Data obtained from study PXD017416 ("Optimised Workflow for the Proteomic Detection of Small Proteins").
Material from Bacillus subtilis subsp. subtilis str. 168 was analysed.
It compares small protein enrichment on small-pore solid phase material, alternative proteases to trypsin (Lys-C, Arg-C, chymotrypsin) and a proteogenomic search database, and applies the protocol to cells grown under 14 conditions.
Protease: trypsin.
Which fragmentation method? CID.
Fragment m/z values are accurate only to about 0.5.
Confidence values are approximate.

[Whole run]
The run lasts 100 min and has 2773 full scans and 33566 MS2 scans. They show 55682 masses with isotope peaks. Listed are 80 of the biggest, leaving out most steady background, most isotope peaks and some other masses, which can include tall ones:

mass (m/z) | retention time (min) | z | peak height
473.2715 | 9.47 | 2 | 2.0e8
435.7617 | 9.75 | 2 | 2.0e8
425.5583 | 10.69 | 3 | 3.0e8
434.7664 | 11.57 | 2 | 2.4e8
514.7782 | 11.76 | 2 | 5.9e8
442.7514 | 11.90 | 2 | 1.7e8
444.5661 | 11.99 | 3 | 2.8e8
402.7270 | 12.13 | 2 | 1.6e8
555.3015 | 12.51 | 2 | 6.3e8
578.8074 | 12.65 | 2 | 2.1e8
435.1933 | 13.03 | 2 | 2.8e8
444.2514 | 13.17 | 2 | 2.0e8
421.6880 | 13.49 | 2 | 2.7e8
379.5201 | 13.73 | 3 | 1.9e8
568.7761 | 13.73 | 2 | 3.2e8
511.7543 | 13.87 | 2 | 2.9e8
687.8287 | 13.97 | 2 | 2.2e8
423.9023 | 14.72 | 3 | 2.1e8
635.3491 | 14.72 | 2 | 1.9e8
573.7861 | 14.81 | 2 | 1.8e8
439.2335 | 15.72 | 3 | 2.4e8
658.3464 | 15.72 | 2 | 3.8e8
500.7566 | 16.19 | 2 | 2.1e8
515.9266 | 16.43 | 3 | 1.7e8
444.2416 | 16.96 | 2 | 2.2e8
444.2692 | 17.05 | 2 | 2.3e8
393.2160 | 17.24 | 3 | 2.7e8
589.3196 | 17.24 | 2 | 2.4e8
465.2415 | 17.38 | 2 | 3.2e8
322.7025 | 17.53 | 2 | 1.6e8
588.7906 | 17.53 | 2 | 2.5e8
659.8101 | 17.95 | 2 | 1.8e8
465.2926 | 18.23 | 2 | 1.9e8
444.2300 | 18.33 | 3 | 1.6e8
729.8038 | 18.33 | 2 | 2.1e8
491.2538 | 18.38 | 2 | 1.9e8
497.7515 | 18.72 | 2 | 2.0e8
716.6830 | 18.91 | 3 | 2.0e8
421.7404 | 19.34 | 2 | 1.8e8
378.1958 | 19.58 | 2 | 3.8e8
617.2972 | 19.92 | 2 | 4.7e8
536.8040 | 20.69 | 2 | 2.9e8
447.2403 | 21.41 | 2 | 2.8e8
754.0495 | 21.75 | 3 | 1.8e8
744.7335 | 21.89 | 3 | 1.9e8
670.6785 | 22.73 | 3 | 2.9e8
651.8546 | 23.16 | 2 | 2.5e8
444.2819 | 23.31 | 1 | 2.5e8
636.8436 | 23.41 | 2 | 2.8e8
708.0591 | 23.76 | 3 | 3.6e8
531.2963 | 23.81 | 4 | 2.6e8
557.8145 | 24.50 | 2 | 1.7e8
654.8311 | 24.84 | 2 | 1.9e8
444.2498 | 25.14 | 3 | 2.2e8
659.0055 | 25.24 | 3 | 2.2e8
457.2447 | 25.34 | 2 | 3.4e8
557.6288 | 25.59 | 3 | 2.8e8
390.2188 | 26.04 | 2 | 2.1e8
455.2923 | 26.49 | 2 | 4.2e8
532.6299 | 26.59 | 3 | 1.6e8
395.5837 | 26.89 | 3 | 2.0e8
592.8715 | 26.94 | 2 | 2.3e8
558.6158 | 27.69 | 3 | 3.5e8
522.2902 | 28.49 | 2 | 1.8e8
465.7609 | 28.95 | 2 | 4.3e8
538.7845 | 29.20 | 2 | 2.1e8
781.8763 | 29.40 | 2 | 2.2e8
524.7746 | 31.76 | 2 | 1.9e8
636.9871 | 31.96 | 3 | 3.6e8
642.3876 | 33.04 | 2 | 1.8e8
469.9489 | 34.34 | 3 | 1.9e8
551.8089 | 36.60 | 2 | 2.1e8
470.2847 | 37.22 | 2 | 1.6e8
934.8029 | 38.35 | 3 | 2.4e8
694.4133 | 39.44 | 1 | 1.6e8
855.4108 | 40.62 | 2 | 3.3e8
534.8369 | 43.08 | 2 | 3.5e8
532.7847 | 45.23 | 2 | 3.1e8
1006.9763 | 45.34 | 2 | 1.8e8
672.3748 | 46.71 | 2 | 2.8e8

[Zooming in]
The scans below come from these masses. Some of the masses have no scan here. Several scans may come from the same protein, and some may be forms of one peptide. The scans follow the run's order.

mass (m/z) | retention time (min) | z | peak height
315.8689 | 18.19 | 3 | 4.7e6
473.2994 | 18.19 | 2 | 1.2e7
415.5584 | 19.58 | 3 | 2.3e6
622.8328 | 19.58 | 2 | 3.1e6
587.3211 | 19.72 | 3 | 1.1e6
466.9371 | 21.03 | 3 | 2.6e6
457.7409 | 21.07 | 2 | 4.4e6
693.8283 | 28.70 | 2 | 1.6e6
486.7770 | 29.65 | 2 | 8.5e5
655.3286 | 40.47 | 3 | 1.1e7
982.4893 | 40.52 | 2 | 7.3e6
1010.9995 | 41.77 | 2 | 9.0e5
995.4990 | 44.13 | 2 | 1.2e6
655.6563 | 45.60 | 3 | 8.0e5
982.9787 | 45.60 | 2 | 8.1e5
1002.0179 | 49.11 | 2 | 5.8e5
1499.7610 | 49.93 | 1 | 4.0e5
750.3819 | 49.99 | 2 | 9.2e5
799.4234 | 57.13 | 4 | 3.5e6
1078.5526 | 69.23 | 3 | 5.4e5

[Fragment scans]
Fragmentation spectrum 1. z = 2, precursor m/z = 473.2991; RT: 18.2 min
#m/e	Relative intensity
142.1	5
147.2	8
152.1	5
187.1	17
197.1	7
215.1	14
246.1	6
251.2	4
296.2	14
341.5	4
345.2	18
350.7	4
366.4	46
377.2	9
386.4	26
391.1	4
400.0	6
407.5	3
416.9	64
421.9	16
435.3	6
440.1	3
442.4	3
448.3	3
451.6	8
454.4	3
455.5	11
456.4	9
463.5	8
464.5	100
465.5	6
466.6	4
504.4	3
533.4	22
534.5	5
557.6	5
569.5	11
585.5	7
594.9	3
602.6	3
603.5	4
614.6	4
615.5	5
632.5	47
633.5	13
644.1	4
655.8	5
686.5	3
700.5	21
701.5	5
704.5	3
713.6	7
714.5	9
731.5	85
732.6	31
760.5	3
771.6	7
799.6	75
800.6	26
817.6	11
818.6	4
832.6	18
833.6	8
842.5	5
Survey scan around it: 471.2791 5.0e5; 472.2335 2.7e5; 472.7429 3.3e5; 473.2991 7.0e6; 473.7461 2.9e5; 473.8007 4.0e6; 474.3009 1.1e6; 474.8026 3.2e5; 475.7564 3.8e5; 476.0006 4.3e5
Peak labels: y1 (147.2), a2 (187.1), b2-H2O (197.1), b2 (215.1), b3-H2O (296.2), y6 2+ (366.4), y3 (377.2), y7 2+ (416.9), precursor-H2O 2+ (464.5), y4 (533.4), y4 isotope (534.5), b5 (569.5), y5 (632.5), y5 isotope (633.5), b6 (700.5), b6 isotope (701.5), y6-NH3 (714.5), y6 (731.5), y6 isotope (732.6), a7 (771.6), b7 (799.6), b7 isotope (800.6), y7 (832.6), y7 isotope (833.6)
Best hit: LTVVRMVK
Assignment confidence: 99%
Source protein: Uncharacterized protein YqeY (yqeY, P54464)

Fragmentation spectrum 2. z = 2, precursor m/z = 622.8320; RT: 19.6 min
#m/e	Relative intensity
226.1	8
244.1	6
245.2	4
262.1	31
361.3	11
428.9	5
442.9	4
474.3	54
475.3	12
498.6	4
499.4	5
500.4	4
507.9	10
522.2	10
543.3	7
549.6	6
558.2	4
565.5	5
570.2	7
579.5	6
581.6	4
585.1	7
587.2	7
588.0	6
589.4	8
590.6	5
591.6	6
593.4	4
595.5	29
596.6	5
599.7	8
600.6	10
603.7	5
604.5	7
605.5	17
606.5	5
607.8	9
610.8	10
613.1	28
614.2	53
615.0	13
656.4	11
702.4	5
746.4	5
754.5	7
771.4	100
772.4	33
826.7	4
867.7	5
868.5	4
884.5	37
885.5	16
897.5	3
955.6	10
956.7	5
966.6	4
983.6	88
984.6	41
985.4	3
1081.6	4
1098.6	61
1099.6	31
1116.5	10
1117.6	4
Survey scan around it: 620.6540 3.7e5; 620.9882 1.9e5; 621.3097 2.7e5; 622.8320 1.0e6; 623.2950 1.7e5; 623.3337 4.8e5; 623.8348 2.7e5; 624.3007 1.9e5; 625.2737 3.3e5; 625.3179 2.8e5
Peak labels: y2-H2O (244.1), y2 (262.1), y3 (361.3), y4 (474.3), y4 isotope (475.3), y9 2+ (522.2), b5 (543.3), y10 2+ (579.5), y5 (589.4), precursor-H2O 2+ (614.2), b6 (656.4), y6 (702.4), b7-NH3 (754.5), b7 (771.4), b7 isotope (772.4), b8 (884.5), b8 isotope (885.5), y8-NH3 or a9 (955.6), b9-NH3 (966.6), b9 (983.6), b9 isotope (984.6), b10-NH3 (1081.6), b10 (1098.6), b10 isotope (1099.6)
Best hit: SNANRLDLVDK
Assignment confidence: 99%
Source protein: Uncharacterized protein YqeY (yqeY, P54464)

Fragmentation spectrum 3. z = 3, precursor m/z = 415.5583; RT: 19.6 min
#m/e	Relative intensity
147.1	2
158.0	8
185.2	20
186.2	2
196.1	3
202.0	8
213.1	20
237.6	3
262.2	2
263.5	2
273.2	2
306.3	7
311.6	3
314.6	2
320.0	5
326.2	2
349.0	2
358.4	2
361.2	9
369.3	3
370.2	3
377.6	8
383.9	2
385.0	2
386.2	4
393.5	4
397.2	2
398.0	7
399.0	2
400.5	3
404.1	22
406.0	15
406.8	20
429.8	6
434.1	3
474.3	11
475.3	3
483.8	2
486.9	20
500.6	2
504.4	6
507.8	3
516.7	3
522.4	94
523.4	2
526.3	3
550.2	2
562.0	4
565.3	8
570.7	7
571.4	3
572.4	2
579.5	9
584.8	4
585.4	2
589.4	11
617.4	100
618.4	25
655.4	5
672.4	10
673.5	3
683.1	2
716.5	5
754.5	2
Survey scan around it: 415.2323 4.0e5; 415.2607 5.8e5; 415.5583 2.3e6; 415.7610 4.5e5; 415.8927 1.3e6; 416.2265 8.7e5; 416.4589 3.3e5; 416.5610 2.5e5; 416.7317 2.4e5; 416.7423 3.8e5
The same neutral mass as scan 2, in a different charge state and at about the same time. The peaks in common include scan 2's y2, y3, y4, y5, y9 2+ and y10 2+.
Peak labels: y1 (147.1), b2-NH3 or b4-H2O 2+ (185.2), b2 (202.0), y2 (262.2), y3 (361.2), b7-H2O 2+ or b7-NH3 2+ (377.6), y7 2+ (429.8), y4 (474.3), y4 isotope (475.3), y8 2+ (486.9), y9 2+ (522.4), y10 2+ (579.5), y5 (589.4)
Best hit: SNANRLDLVDK
Assignment confidence: 99%
Source protein: Uncharacterized protein YqeY (yqeY, P54464)

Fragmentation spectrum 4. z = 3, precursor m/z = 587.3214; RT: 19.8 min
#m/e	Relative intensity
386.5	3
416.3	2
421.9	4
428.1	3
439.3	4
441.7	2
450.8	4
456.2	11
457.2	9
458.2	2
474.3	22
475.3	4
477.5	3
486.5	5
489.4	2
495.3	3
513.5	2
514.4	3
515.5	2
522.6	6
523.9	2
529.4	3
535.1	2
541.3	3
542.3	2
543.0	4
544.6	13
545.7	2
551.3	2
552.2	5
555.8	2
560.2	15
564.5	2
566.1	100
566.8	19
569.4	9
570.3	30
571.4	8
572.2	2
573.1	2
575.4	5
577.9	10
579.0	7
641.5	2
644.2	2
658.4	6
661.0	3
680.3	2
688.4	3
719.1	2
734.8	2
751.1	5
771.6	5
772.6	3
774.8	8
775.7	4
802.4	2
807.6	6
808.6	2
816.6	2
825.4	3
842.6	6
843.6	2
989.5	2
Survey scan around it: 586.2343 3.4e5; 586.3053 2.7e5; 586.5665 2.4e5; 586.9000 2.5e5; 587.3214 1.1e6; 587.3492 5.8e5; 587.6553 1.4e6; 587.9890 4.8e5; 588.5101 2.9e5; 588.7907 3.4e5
Peak labels: y7 2+ (421.9), b5 (541.3), y4 or y14 3+ (544.6), y5 (658.4), b6 (688.4), b13 2+ (751.1), y6 (771.6), y6 isotope (772.6), y7 (842.6), y7 isotope (843.6)
Best hit: ERLAAM[+15.9949]TEALNQRIK
Assignment confidence: 99%
Source protein: 1-acyl-sn-glycerol-3-phosphate acyltransferase (plsC, O07584)

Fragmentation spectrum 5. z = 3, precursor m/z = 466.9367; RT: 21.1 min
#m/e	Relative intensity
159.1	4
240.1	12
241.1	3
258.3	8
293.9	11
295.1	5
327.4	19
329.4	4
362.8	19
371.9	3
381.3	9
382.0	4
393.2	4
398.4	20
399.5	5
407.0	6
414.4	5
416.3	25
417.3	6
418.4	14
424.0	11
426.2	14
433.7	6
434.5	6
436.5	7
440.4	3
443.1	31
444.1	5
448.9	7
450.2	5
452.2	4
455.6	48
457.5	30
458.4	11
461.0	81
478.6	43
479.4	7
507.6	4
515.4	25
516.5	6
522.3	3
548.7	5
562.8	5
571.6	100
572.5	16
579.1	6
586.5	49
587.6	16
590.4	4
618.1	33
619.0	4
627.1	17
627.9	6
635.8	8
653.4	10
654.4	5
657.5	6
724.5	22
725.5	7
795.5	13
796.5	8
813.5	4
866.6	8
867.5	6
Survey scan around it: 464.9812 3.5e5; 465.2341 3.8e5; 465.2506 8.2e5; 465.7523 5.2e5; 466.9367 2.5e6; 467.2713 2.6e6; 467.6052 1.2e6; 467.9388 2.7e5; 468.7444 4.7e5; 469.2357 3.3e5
Peak labels: imm. W (159.1), b2-H2O (240.1), y5 2+ (293.9), y6 2+ (329.4), b6-H2O 2+ (362.8), b6 2+ (371.9), y10 3+ (381.3), y3-H2O or b7-H2O 2+ (398.4), y3 (416.3), y3 isotope (417.3), b3-H2O (426.2), y8 2+ or b8 2+ (443.1), precursor-H2O 3+ (461.0), y9 2+ (478.6), y4 (515.4), y4 isotope (516.5), y10 2+ (571.6), y5 (586.5), y5 isotope (587.6), b11-H2O 2+ (618.1), b11 2+ (627.1), y11 2+ (635.8), b5-H2O (653.4), y6 (657.5), b6-H2O (724.5), b6-H2O isotope (725.5), b7-H2O (795.5), b7-H2O isotope (796.5), b7 (813.5)
Best hit: EQWARAAAVLRK
Assignment confidence: 99%
Source protein: Uncharacterized protein YqgQ (yqgQ, P54494)

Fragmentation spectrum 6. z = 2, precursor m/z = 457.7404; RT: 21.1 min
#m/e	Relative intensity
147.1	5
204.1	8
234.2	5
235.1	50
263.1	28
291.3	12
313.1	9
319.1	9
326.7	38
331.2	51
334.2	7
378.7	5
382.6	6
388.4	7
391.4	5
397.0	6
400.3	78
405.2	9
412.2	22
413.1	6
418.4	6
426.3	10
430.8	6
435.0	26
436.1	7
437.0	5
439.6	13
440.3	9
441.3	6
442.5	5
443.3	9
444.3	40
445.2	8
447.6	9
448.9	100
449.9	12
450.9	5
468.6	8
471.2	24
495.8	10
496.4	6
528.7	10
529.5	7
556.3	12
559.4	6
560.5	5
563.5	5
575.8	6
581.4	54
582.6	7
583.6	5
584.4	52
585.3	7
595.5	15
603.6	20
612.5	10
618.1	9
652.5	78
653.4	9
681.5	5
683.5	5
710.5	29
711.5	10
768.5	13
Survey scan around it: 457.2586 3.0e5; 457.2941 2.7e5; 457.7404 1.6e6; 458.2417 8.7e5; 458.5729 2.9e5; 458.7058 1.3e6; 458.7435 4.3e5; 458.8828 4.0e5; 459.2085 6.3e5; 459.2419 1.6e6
Peak labels: y1 (147.1), y2 (234.2), a2 (235.1), b2 (263.1), y5 2+ (291.3), y6 2+ (326.7), y3 (331.2), b3 (334.2), y7 2+ (400.3), y4-H2O (426.3), y4 (444.3), y4 isotope (445.2), precursor-H2O 2+ (448.9), b4 (471.2), a5 (556.3), y5 (581.4), y5 isotope (582.6), b5 (584.4), b5 isotope (585.3), y6 (652.5), y6 isotope (653.4), b6 (681.5), b7 (768.5)
Best hit: DFAHLPSK
Assignment confidence: 99%
Source protein: 1-acyl-sn-glycerol-3-phosphate acyltransferase (plsC, O07584)

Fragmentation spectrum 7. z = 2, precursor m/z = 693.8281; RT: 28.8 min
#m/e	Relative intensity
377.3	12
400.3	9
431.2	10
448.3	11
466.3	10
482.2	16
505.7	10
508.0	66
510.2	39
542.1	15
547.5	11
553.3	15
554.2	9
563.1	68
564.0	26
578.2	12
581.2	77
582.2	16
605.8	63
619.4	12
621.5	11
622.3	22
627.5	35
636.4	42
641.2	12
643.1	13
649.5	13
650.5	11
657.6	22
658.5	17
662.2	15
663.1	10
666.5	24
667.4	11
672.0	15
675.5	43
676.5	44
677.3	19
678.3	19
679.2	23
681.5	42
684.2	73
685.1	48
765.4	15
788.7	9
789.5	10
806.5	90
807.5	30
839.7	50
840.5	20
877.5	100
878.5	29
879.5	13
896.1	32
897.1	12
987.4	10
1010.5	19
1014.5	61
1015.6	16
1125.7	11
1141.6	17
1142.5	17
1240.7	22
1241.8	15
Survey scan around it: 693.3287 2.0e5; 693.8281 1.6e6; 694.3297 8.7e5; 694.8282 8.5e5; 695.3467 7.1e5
Peak labels: y3 (377.3), a4 (482.2), y9 2+ (508.0), b4 (510.2), a5 (553.3), b5 (581.2), b5 isotope (582.2), y5 (622.3), y11 2+ (636.4), b7 (765.4), y7 (806.5), y7 isotope (807.5), y8 (877.5), y8 isotope (878.5), b9 (1010.5), y9 (1014.5), y9 isotope (1015.6), b10 (1141.6), b11 (1240.7), b11 isotope (1241.8)
Best hit: DEQHAIANMMVK
Assignment confidence: 99%
Source protein: Uncharacterized protein YmfJ (ymfJ, O31768)

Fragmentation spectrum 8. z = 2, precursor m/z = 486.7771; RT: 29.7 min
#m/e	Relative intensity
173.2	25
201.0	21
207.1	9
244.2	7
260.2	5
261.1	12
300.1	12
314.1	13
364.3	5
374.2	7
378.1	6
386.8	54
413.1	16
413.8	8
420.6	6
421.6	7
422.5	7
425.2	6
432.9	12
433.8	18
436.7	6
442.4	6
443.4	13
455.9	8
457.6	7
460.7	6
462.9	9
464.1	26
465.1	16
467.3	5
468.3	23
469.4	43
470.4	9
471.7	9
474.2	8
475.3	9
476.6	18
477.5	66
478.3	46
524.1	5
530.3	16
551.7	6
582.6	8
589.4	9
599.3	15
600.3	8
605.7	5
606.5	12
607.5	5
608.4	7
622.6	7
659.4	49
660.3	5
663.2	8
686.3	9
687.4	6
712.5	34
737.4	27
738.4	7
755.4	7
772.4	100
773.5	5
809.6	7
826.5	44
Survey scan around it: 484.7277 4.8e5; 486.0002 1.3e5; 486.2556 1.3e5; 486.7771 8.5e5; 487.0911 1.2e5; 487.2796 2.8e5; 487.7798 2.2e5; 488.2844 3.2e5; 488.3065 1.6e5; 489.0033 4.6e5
Peak labels: a2 (173.2), b2 (201.0), y2-NH3 (244.2), y2 (261.1), b3 (314.1), y3 (374.2), y6 2+ (386.8), b4-H2O (425.2), b4 or y7 2+ (443.4), precursor-H2O 2+ (477.5), y4 (530.3), b5 (599.3), b5 isotope (600.3), y5 (659.4), y5 isotope (660.3), b6 (712.5), y6-NH3 (755.4), y6 (772.4), y6 isotope (773.5), b7 (826.5)
Best hit: SLLERLNQ
Assignment confidence: 99%
Source protein: Uncharacterized protein YqeY (yqeY, P54464)

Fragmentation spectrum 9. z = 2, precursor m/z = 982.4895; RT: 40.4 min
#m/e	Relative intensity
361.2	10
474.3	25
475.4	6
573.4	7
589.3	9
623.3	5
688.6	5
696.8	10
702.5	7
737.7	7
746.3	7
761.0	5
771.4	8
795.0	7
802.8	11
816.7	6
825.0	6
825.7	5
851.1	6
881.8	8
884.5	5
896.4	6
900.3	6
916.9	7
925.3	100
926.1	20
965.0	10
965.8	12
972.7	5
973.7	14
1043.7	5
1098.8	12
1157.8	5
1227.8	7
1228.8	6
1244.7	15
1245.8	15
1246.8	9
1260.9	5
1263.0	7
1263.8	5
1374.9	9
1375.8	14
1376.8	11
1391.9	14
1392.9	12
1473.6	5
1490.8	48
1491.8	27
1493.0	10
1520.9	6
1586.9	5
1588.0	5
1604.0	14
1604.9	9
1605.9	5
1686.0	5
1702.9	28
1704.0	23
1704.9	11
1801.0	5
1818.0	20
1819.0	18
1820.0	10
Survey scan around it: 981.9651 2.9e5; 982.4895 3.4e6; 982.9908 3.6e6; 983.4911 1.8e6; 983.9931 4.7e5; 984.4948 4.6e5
Relative to scan 3, the neutral mass is about 719.31 Da heavier. Shared peaks include that scan's y3, y4 and y5. Moved by the same mass, divided by the ion's charge: that scan's y9 2+ to 881.8 (y15 2+ here).
Peak labels: y3 (361.2), y4 (474.3), y4 isotope (475.4), b5 (573.4), y5 (589.3), y12 2+ (696.8), y13 2+ (761.0), y14 2+ (825.0), y15 2+ (881.8), y16 2+ (925.3), y8 (972.7), precursor-H2O 2+ (973.7), y9 (1043.7), y10 (1157.8), y11-NH3 (1227.8), y11-NH3 isotope (1228.8), y11 (1244.7), b12 (1375.8), b12 isotope (1376.8), y12 (1391.9), y12 isotope (1392.9), b13 (1490.8), b13 isotope (1491.8), y13 (1520.9), b14-NH3 (1586.9), b14-NH3 isotope (1588.0), b14 (1604.0), b14 isotope (1604.9), b15-NH3 (1686.0), b15 (1702.9), b15 isotope (1704.0), b16-NH3 (1801.0), b16 (1818.0), b16 isotope (1819.0)
Best hit: DSLQEFSNANRLDLVDK
Assignment confidence: 99%
Source protein: Uncharacterized protein YqeY (yqeY, P54464)

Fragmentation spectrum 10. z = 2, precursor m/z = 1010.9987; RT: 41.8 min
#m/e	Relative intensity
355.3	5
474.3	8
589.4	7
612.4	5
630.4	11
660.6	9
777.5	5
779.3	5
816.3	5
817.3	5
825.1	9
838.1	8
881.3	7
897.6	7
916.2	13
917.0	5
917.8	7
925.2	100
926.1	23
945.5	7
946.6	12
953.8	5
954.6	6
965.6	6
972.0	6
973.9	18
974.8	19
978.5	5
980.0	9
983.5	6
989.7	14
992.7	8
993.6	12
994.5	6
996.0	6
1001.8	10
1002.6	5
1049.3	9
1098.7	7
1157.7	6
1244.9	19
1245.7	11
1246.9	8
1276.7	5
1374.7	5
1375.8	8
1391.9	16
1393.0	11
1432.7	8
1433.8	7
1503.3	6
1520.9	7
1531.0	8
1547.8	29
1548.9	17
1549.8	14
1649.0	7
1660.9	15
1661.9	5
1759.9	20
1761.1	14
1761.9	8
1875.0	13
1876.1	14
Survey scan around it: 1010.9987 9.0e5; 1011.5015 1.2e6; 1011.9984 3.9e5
Relative to scan 9, this peptide measures about 57.02 Da heavier. Recurring here: that scan's y4, y5, y10, y11, y12, y13, y14 2+ and y16 2+. Shifted by that mass: scan 9's b5 to 630.4, b12 to 1432.7, b13 to 1547.8, b14 to 1660.9, b15 to 1759.9.
Peak labels: b3-H2O (355.3), y4 (474.3), y5 (589.4), b5-H2O (612.4), b5 (630.4), b11 2+ (660.6), b6 (777.5), y14 2+ (825.1), y16-H2O 2+ (916.2), y16 2+ (925.2), y8-H2O (954.6), b8 (978.5), y10 (1157.7), y11 (1244.9), y12-NH3 (1374.7), y12 (1391.9), y12 isotope (1393.0), b12 (1432.7), b12 isotope (1433.8), y13 (1520.9), b13 (1547.8), b13 isotope (1548.9), y14 (1649.0), b14 (1660.9), b14 isotope (1661.9), b15 (1759.9), b15 isotope (1761.1), b16 (1875.0), b16 isotope (1876.1)
Best hit: [+57.0215]-DSLQEFSNANRLDLVDK
Assignment confidence: 55%
Next best: D[+57.0215]SLQEFSNANRLDLVDK 20%
Source protein: Uncharacterized protein YqeY (yqeY, P54464), if the peptide is right

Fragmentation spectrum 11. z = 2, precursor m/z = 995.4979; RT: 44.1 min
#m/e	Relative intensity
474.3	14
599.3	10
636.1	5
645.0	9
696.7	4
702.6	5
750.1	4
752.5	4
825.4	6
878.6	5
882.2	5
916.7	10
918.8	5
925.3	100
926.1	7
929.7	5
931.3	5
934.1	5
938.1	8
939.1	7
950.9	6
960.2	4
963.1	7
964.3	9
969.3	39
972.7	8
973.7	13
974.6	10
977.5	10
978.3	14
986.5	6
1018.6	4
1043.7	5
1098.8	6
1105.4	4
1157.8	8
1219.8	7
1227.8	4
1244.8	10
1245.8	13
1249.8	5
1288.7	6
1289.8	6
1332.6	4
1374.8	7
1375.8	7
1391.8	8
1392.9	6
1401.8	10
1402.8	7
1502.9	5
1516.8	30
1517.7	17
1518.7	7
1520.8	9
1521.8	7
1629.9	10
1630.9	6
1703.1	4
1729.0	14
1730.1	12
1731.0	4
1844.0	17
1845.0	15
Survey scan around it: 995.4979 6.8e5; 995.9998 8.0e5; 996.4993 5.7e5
Relative to scan 9, this peptide measures about 26.02 Da heavier. Shared peaks include scan 9's y8, y9, y10, y11, y12, y12 2+, y13 and y16 2+. Moved by the same mass: scan 9's b5 to 599.3, b12 to 1401.8, b13 to 1516.8, b14 to 1629.9, b15 to 1729.0.
Peak labels: y4 (474.3), b5 (599.3), b11 2+ (645.0), y12 2+ (696.7), y6 (702.6), y16 2+ (925.3), y8 (972.7), precursor-H2O 2+ (986.5), b9 (1018.6), y9 (1043.7), y10 (1157.8), y11-NH3 (1227.8), y11 (1244.8), b11 (1288.7), b11 isotope (1289.8), y12-NH3 (1374.8), y12-NH3 isotope (1375.8), y12 (1391.8), y12 isotope (1392.9), b12 (1401.8), b12 isotope (1402.8), y13-H2O (1502.9), b13 (1516.8), b13 isotope (1517.7), y13 (1520.8), y13 isotope (1521.8), b14 (1629.9), b15 (1729.0), b15 isotope (1730.1), b16 (1844.0), b16 isotope (1845.0)
Best hit: [+26.0157]-DSLQEFSNANRLDLVDK
Assignment confidence: 85%
Source protein: Uncharacterized protein YqeY (yqeY, P54464)

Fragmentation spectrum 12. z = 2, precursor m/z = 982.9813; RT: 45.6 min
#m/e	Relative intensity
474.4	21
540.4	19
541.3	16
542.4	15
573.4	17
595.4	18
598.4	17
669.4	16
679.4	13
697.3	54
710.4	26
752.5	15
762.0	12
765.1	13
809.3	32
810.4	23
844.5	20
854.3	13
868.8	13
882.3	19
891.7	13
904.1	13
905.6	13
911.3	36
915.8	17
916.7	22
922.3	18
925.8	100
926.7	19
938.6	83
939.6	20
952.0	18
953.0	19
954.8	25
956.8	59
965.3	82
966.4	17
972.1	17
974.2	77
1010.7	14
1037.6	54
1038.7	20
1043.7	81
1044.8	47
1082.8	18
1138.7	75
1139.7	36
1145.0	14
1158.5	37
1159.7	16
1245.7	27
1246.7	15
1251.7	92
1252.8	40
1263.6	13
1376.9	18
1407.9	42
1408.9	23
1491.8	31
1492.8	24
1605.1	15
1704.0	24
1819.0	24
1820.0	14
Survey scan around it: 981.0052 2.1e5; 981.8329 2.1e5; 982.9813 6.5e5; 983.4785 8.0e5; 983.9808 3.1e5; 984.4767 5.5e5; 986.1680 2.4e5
Against scan 9, the neutral mass is about 0.98 Da heavier. Shared peaks include that scan's b5, y4, y9 and y15 2+.
Peak labels: y4 (474.4), b5 (573.4), y12 2+ (697.3), y15 2+ (882.3), b8-NH3 (905.6), y16-H2O 2+ (916.7), b8 (922.3), y16 2+ (925.8), precursor-H2O 2+ (974.2), y9 (1043.7), y9 isotope (1044.8), y10 (1158.5), y11 (1245.7), b11 (1263.6), b12 (1376.9), b13 (1491.8), b13 isotope (1492.8), b14 (1605.1), b15 (1704.0), b16 (1819.0), b16 isotope (1820.0)
Best hit: DSLQEFSN[+0.9840]ANRLDLVDK
Assignment confidence: 98%
Source protein: Uncharacterized protein YqeY (yqeY, P54464)

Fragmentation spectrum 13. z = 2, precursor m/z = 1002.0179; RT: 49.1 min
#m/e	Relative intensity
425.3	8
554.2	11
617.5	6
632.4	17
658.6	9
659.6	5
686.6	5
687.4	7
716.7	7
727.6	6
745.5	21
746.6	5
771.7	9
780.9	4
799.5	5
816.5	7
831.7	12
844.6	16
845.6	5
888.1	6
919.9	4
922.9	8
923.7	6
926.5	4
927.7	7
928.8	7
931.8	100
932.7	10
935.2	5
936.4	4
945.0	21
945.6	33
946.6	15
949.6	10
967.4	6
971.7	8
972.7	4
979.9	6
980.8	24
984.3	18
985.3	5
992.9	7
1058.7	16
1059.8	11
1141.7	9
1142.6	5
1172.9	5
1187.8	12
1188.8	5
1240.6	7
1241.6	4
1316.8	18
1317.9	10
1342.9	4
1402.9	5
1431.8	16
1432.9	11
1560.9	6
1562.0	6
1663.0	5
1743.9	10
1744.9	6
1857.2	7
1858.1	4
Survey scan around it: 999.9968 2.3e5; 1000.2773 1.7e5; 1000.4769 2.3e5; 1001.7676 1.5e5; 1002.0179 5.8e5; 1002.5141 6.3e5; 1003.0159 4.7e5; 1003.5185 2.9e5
Peak labels: b4-H2O (425.3), b5-H2O (554.2), y5 (632.4), b6 (687.4), y12 2+ (716.7), y6-H2O (727.6), y6 (745.5), y6 isotope (746.6), y13 2+ (780.9), b7 (816.5), y14 2+ (831.7), y7 (844.6), y7 isotope (845.6), y15 2+ (888.1), y8-H2O (927.7), y16 2+ (931.8), y8 (945.6), y8 isotope (946.6), y9 (1058.7), y9 isotope (1059.8), b10-H2O (1141.7), b10-H2O isotope (1142.6), y10 (1187.8), y10 isotope (1188.8), b11-H2O (1240.6), y11 (1316.8), y11 isotope (1317.9), y12 (1431.8), y12 isotope (1432.9), y13 (1560.9), y13 isotope (1562.0), b15 (1743.9), b15 isotope (1744.9)
Best hit: [+26.0157]-DSLTEDEELTVLSRELK
Assignment confidence: 85%
Source protein: Uncharacterized protein YqeY (yqeY, P54464)

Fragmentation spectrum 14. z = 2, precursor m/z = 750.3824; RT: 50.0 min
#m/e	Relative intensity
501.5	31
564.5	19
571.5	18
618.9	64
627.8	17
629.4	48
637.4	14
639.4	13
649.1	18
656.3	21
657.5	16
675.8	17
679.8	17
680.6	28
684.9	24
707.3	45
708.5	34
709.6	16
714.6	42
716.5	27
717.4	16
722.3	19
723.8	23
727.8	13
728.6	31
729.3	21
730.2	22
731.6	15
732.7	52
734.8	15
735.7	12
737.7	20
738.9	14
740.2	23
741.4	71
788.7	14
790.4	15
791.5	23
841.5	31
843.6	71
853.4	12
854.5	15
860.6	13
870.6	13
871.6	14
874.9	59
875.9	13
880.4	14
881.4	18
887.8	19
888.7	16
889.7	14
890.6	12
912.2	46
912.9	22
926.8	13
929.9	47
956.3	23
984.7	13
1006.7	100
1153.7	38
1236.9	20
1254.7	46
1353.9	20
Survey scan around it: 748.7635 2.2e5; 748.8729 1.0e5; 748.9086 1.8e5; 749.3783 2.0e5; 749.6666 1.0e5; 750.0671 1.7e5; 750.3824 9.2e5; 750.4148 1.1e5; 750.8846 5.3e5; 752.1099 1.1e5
Peak labels: y4 (501.5), y5 (629.4), b5-H2O (639.4), y11 2+ (684.9), y6 (728.6), precursor-H2O 2+ (741.4), y7 (843.6), b7-H2O (853.4), b7-NH3 (854.5), y8 (1006.7), y9 (1153.7), y10 (1254.7)
Best hit: MNTFYDVQQLLK
Assignment confidence: 99%
Source protein: Uncharacterized protein YqgQ (yqgQ, P54494)

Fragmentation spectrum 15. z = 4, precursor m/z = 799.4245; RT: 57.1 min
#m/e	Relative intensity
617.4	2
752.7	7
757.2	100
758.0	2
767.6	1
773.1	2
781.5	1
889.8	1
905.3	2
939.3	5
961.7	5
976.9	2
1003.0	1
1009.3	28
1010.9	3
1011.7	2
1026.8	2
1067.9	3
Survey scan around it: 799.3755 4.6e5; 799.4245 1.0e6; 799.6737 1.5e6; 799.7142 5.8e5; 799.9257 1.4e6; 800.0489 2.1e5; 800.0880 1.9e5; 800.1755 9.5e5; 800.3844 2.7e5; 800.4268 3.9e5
Peak labels: no assignments
Best hit: unidentified

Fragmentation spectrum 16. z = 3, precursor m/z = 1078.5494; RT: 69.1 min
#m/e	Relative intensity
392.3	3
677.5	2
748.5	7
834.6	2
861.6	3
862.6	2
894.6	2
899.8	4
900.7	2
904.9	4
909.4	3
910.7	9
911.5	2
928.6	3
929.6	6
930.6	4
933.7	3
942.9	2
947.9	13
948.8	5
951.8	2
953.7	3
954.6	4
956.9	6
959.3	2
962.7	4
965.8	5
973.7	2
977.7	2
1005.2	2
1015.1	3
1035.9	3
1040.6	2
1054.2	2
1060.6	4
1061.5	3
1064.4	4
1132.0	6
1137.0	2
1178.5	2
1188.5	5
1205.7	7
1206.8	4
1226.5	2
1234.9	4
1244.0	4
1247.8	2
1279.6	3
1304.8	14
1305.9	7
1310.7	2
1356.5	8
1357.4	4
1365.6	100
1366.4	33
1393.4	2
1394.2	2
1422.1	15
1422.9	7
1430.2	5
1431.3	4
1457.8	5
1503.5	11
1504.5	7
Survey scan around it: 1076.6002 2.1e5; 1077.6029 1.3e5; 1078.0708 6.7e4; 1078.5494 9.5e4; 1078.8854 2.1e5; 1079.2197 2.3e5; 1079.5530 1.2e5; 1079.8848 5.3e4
Peak labels: y7 (677.5), y8 (748.5), y9 (861.6), y17 2+ (894.6), y25 3+ (910.7), b8-H2O (954.6), y18 2+ (959.3), y10 (962.7), y12 (1205.7), y12 isotope (1206.8), y13 (1304.8), y13 isotope (1305.9), y25-H2O 2+ (1356.5), y25 2+ (1365.6), b24 2+ (1393.4), y26 2+ or b25 2+ (1422.1), y27 2+ (1503.5)
Best hit: EVYLPEQLSEEELRTIVNETIAEVGASSK
Assignment confidence: 99%
Source protein: Uncharacterized protein YqeY (yqeY, P54464)

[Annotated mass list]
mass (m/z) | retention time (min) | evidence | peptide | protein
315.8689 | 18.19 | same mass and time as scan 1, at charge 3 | LTVVRMVK | yqeY
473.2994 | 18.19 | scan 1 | LTVVRMVK | yqeY
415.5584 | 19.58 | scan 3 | SNANRLDLVDK | yqeY
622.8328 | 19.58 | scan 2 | SNANRLDLVDK | yqeY
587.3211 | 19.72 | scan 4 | ERLAAM[+15.9949]TEALNQRIK | plsC
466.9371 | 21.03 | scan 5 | EQWARAAAVLRK | yqgQ
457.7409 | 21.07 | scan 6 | DFAHLPSK | plsC
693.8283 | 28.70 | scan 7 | DEQHAIANMMVK | ymfJ
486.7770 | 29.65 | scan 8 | SLLERLNQ | yqeY
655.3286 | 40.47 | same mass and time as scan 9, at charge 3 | DSLQEFSNANRLDLVDK | yqeY
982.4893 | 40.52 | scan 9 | DSLQEFSNANRLDLVDK | yqeY
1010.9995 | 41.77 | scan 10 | [+57.0215]-DSLQEFSNANRLDLVDK (uncertain) | yqeY, if the peptide is right
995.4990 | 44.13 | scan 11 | [+26.0157]-DSLQEFSNANRLDLVDK | yqeY
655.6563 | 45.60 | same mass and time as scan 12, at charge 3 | DSLQEFSN[+0.9840]ANRLDLVDK | yqeY
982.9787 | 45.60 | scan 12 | DSLQEFSN[+0.9840]ANRLDLVDK | yqeY
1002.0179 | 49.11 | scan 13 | [+26.0157]-DSLTEDEELTVLSRELK | yqeY
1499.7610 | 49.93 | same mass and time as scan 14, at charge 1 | MNTFYDVQQLLK | yqgQ
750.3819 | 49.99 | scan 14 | MNTFYDVQQLLK | yqgQ
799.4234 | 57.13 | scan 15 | not assigned | -
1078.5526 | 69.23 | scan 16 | EVYLPEQLSEEELRTIVNETIAEVGASSK | yqeY

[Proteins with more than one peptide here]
- Scans 1, 2, 3, 8, 9, 11, 12, 13 and 16: 6 peptides of Uncharacterized protein YqeY (yqeY, P54464). These scans cover residues 2-9, 23-30, 43-59, 63-79 and 88-116 of its 148 residues. Scan 10 may belong here too.
- Scans 4 and 6: 2 peptides of 1-acyl-sn-glycerol-3-phosphate acyltransferase (plsC, O07584). These scans cover residues 168-190 of its 199 residues.
- Scans 5 and 14: 2 peptides of Uncharacterized protein YqgQ (yqgQ, P54494). These scans cover residues 1-12 and 46-57 of its 71 residues.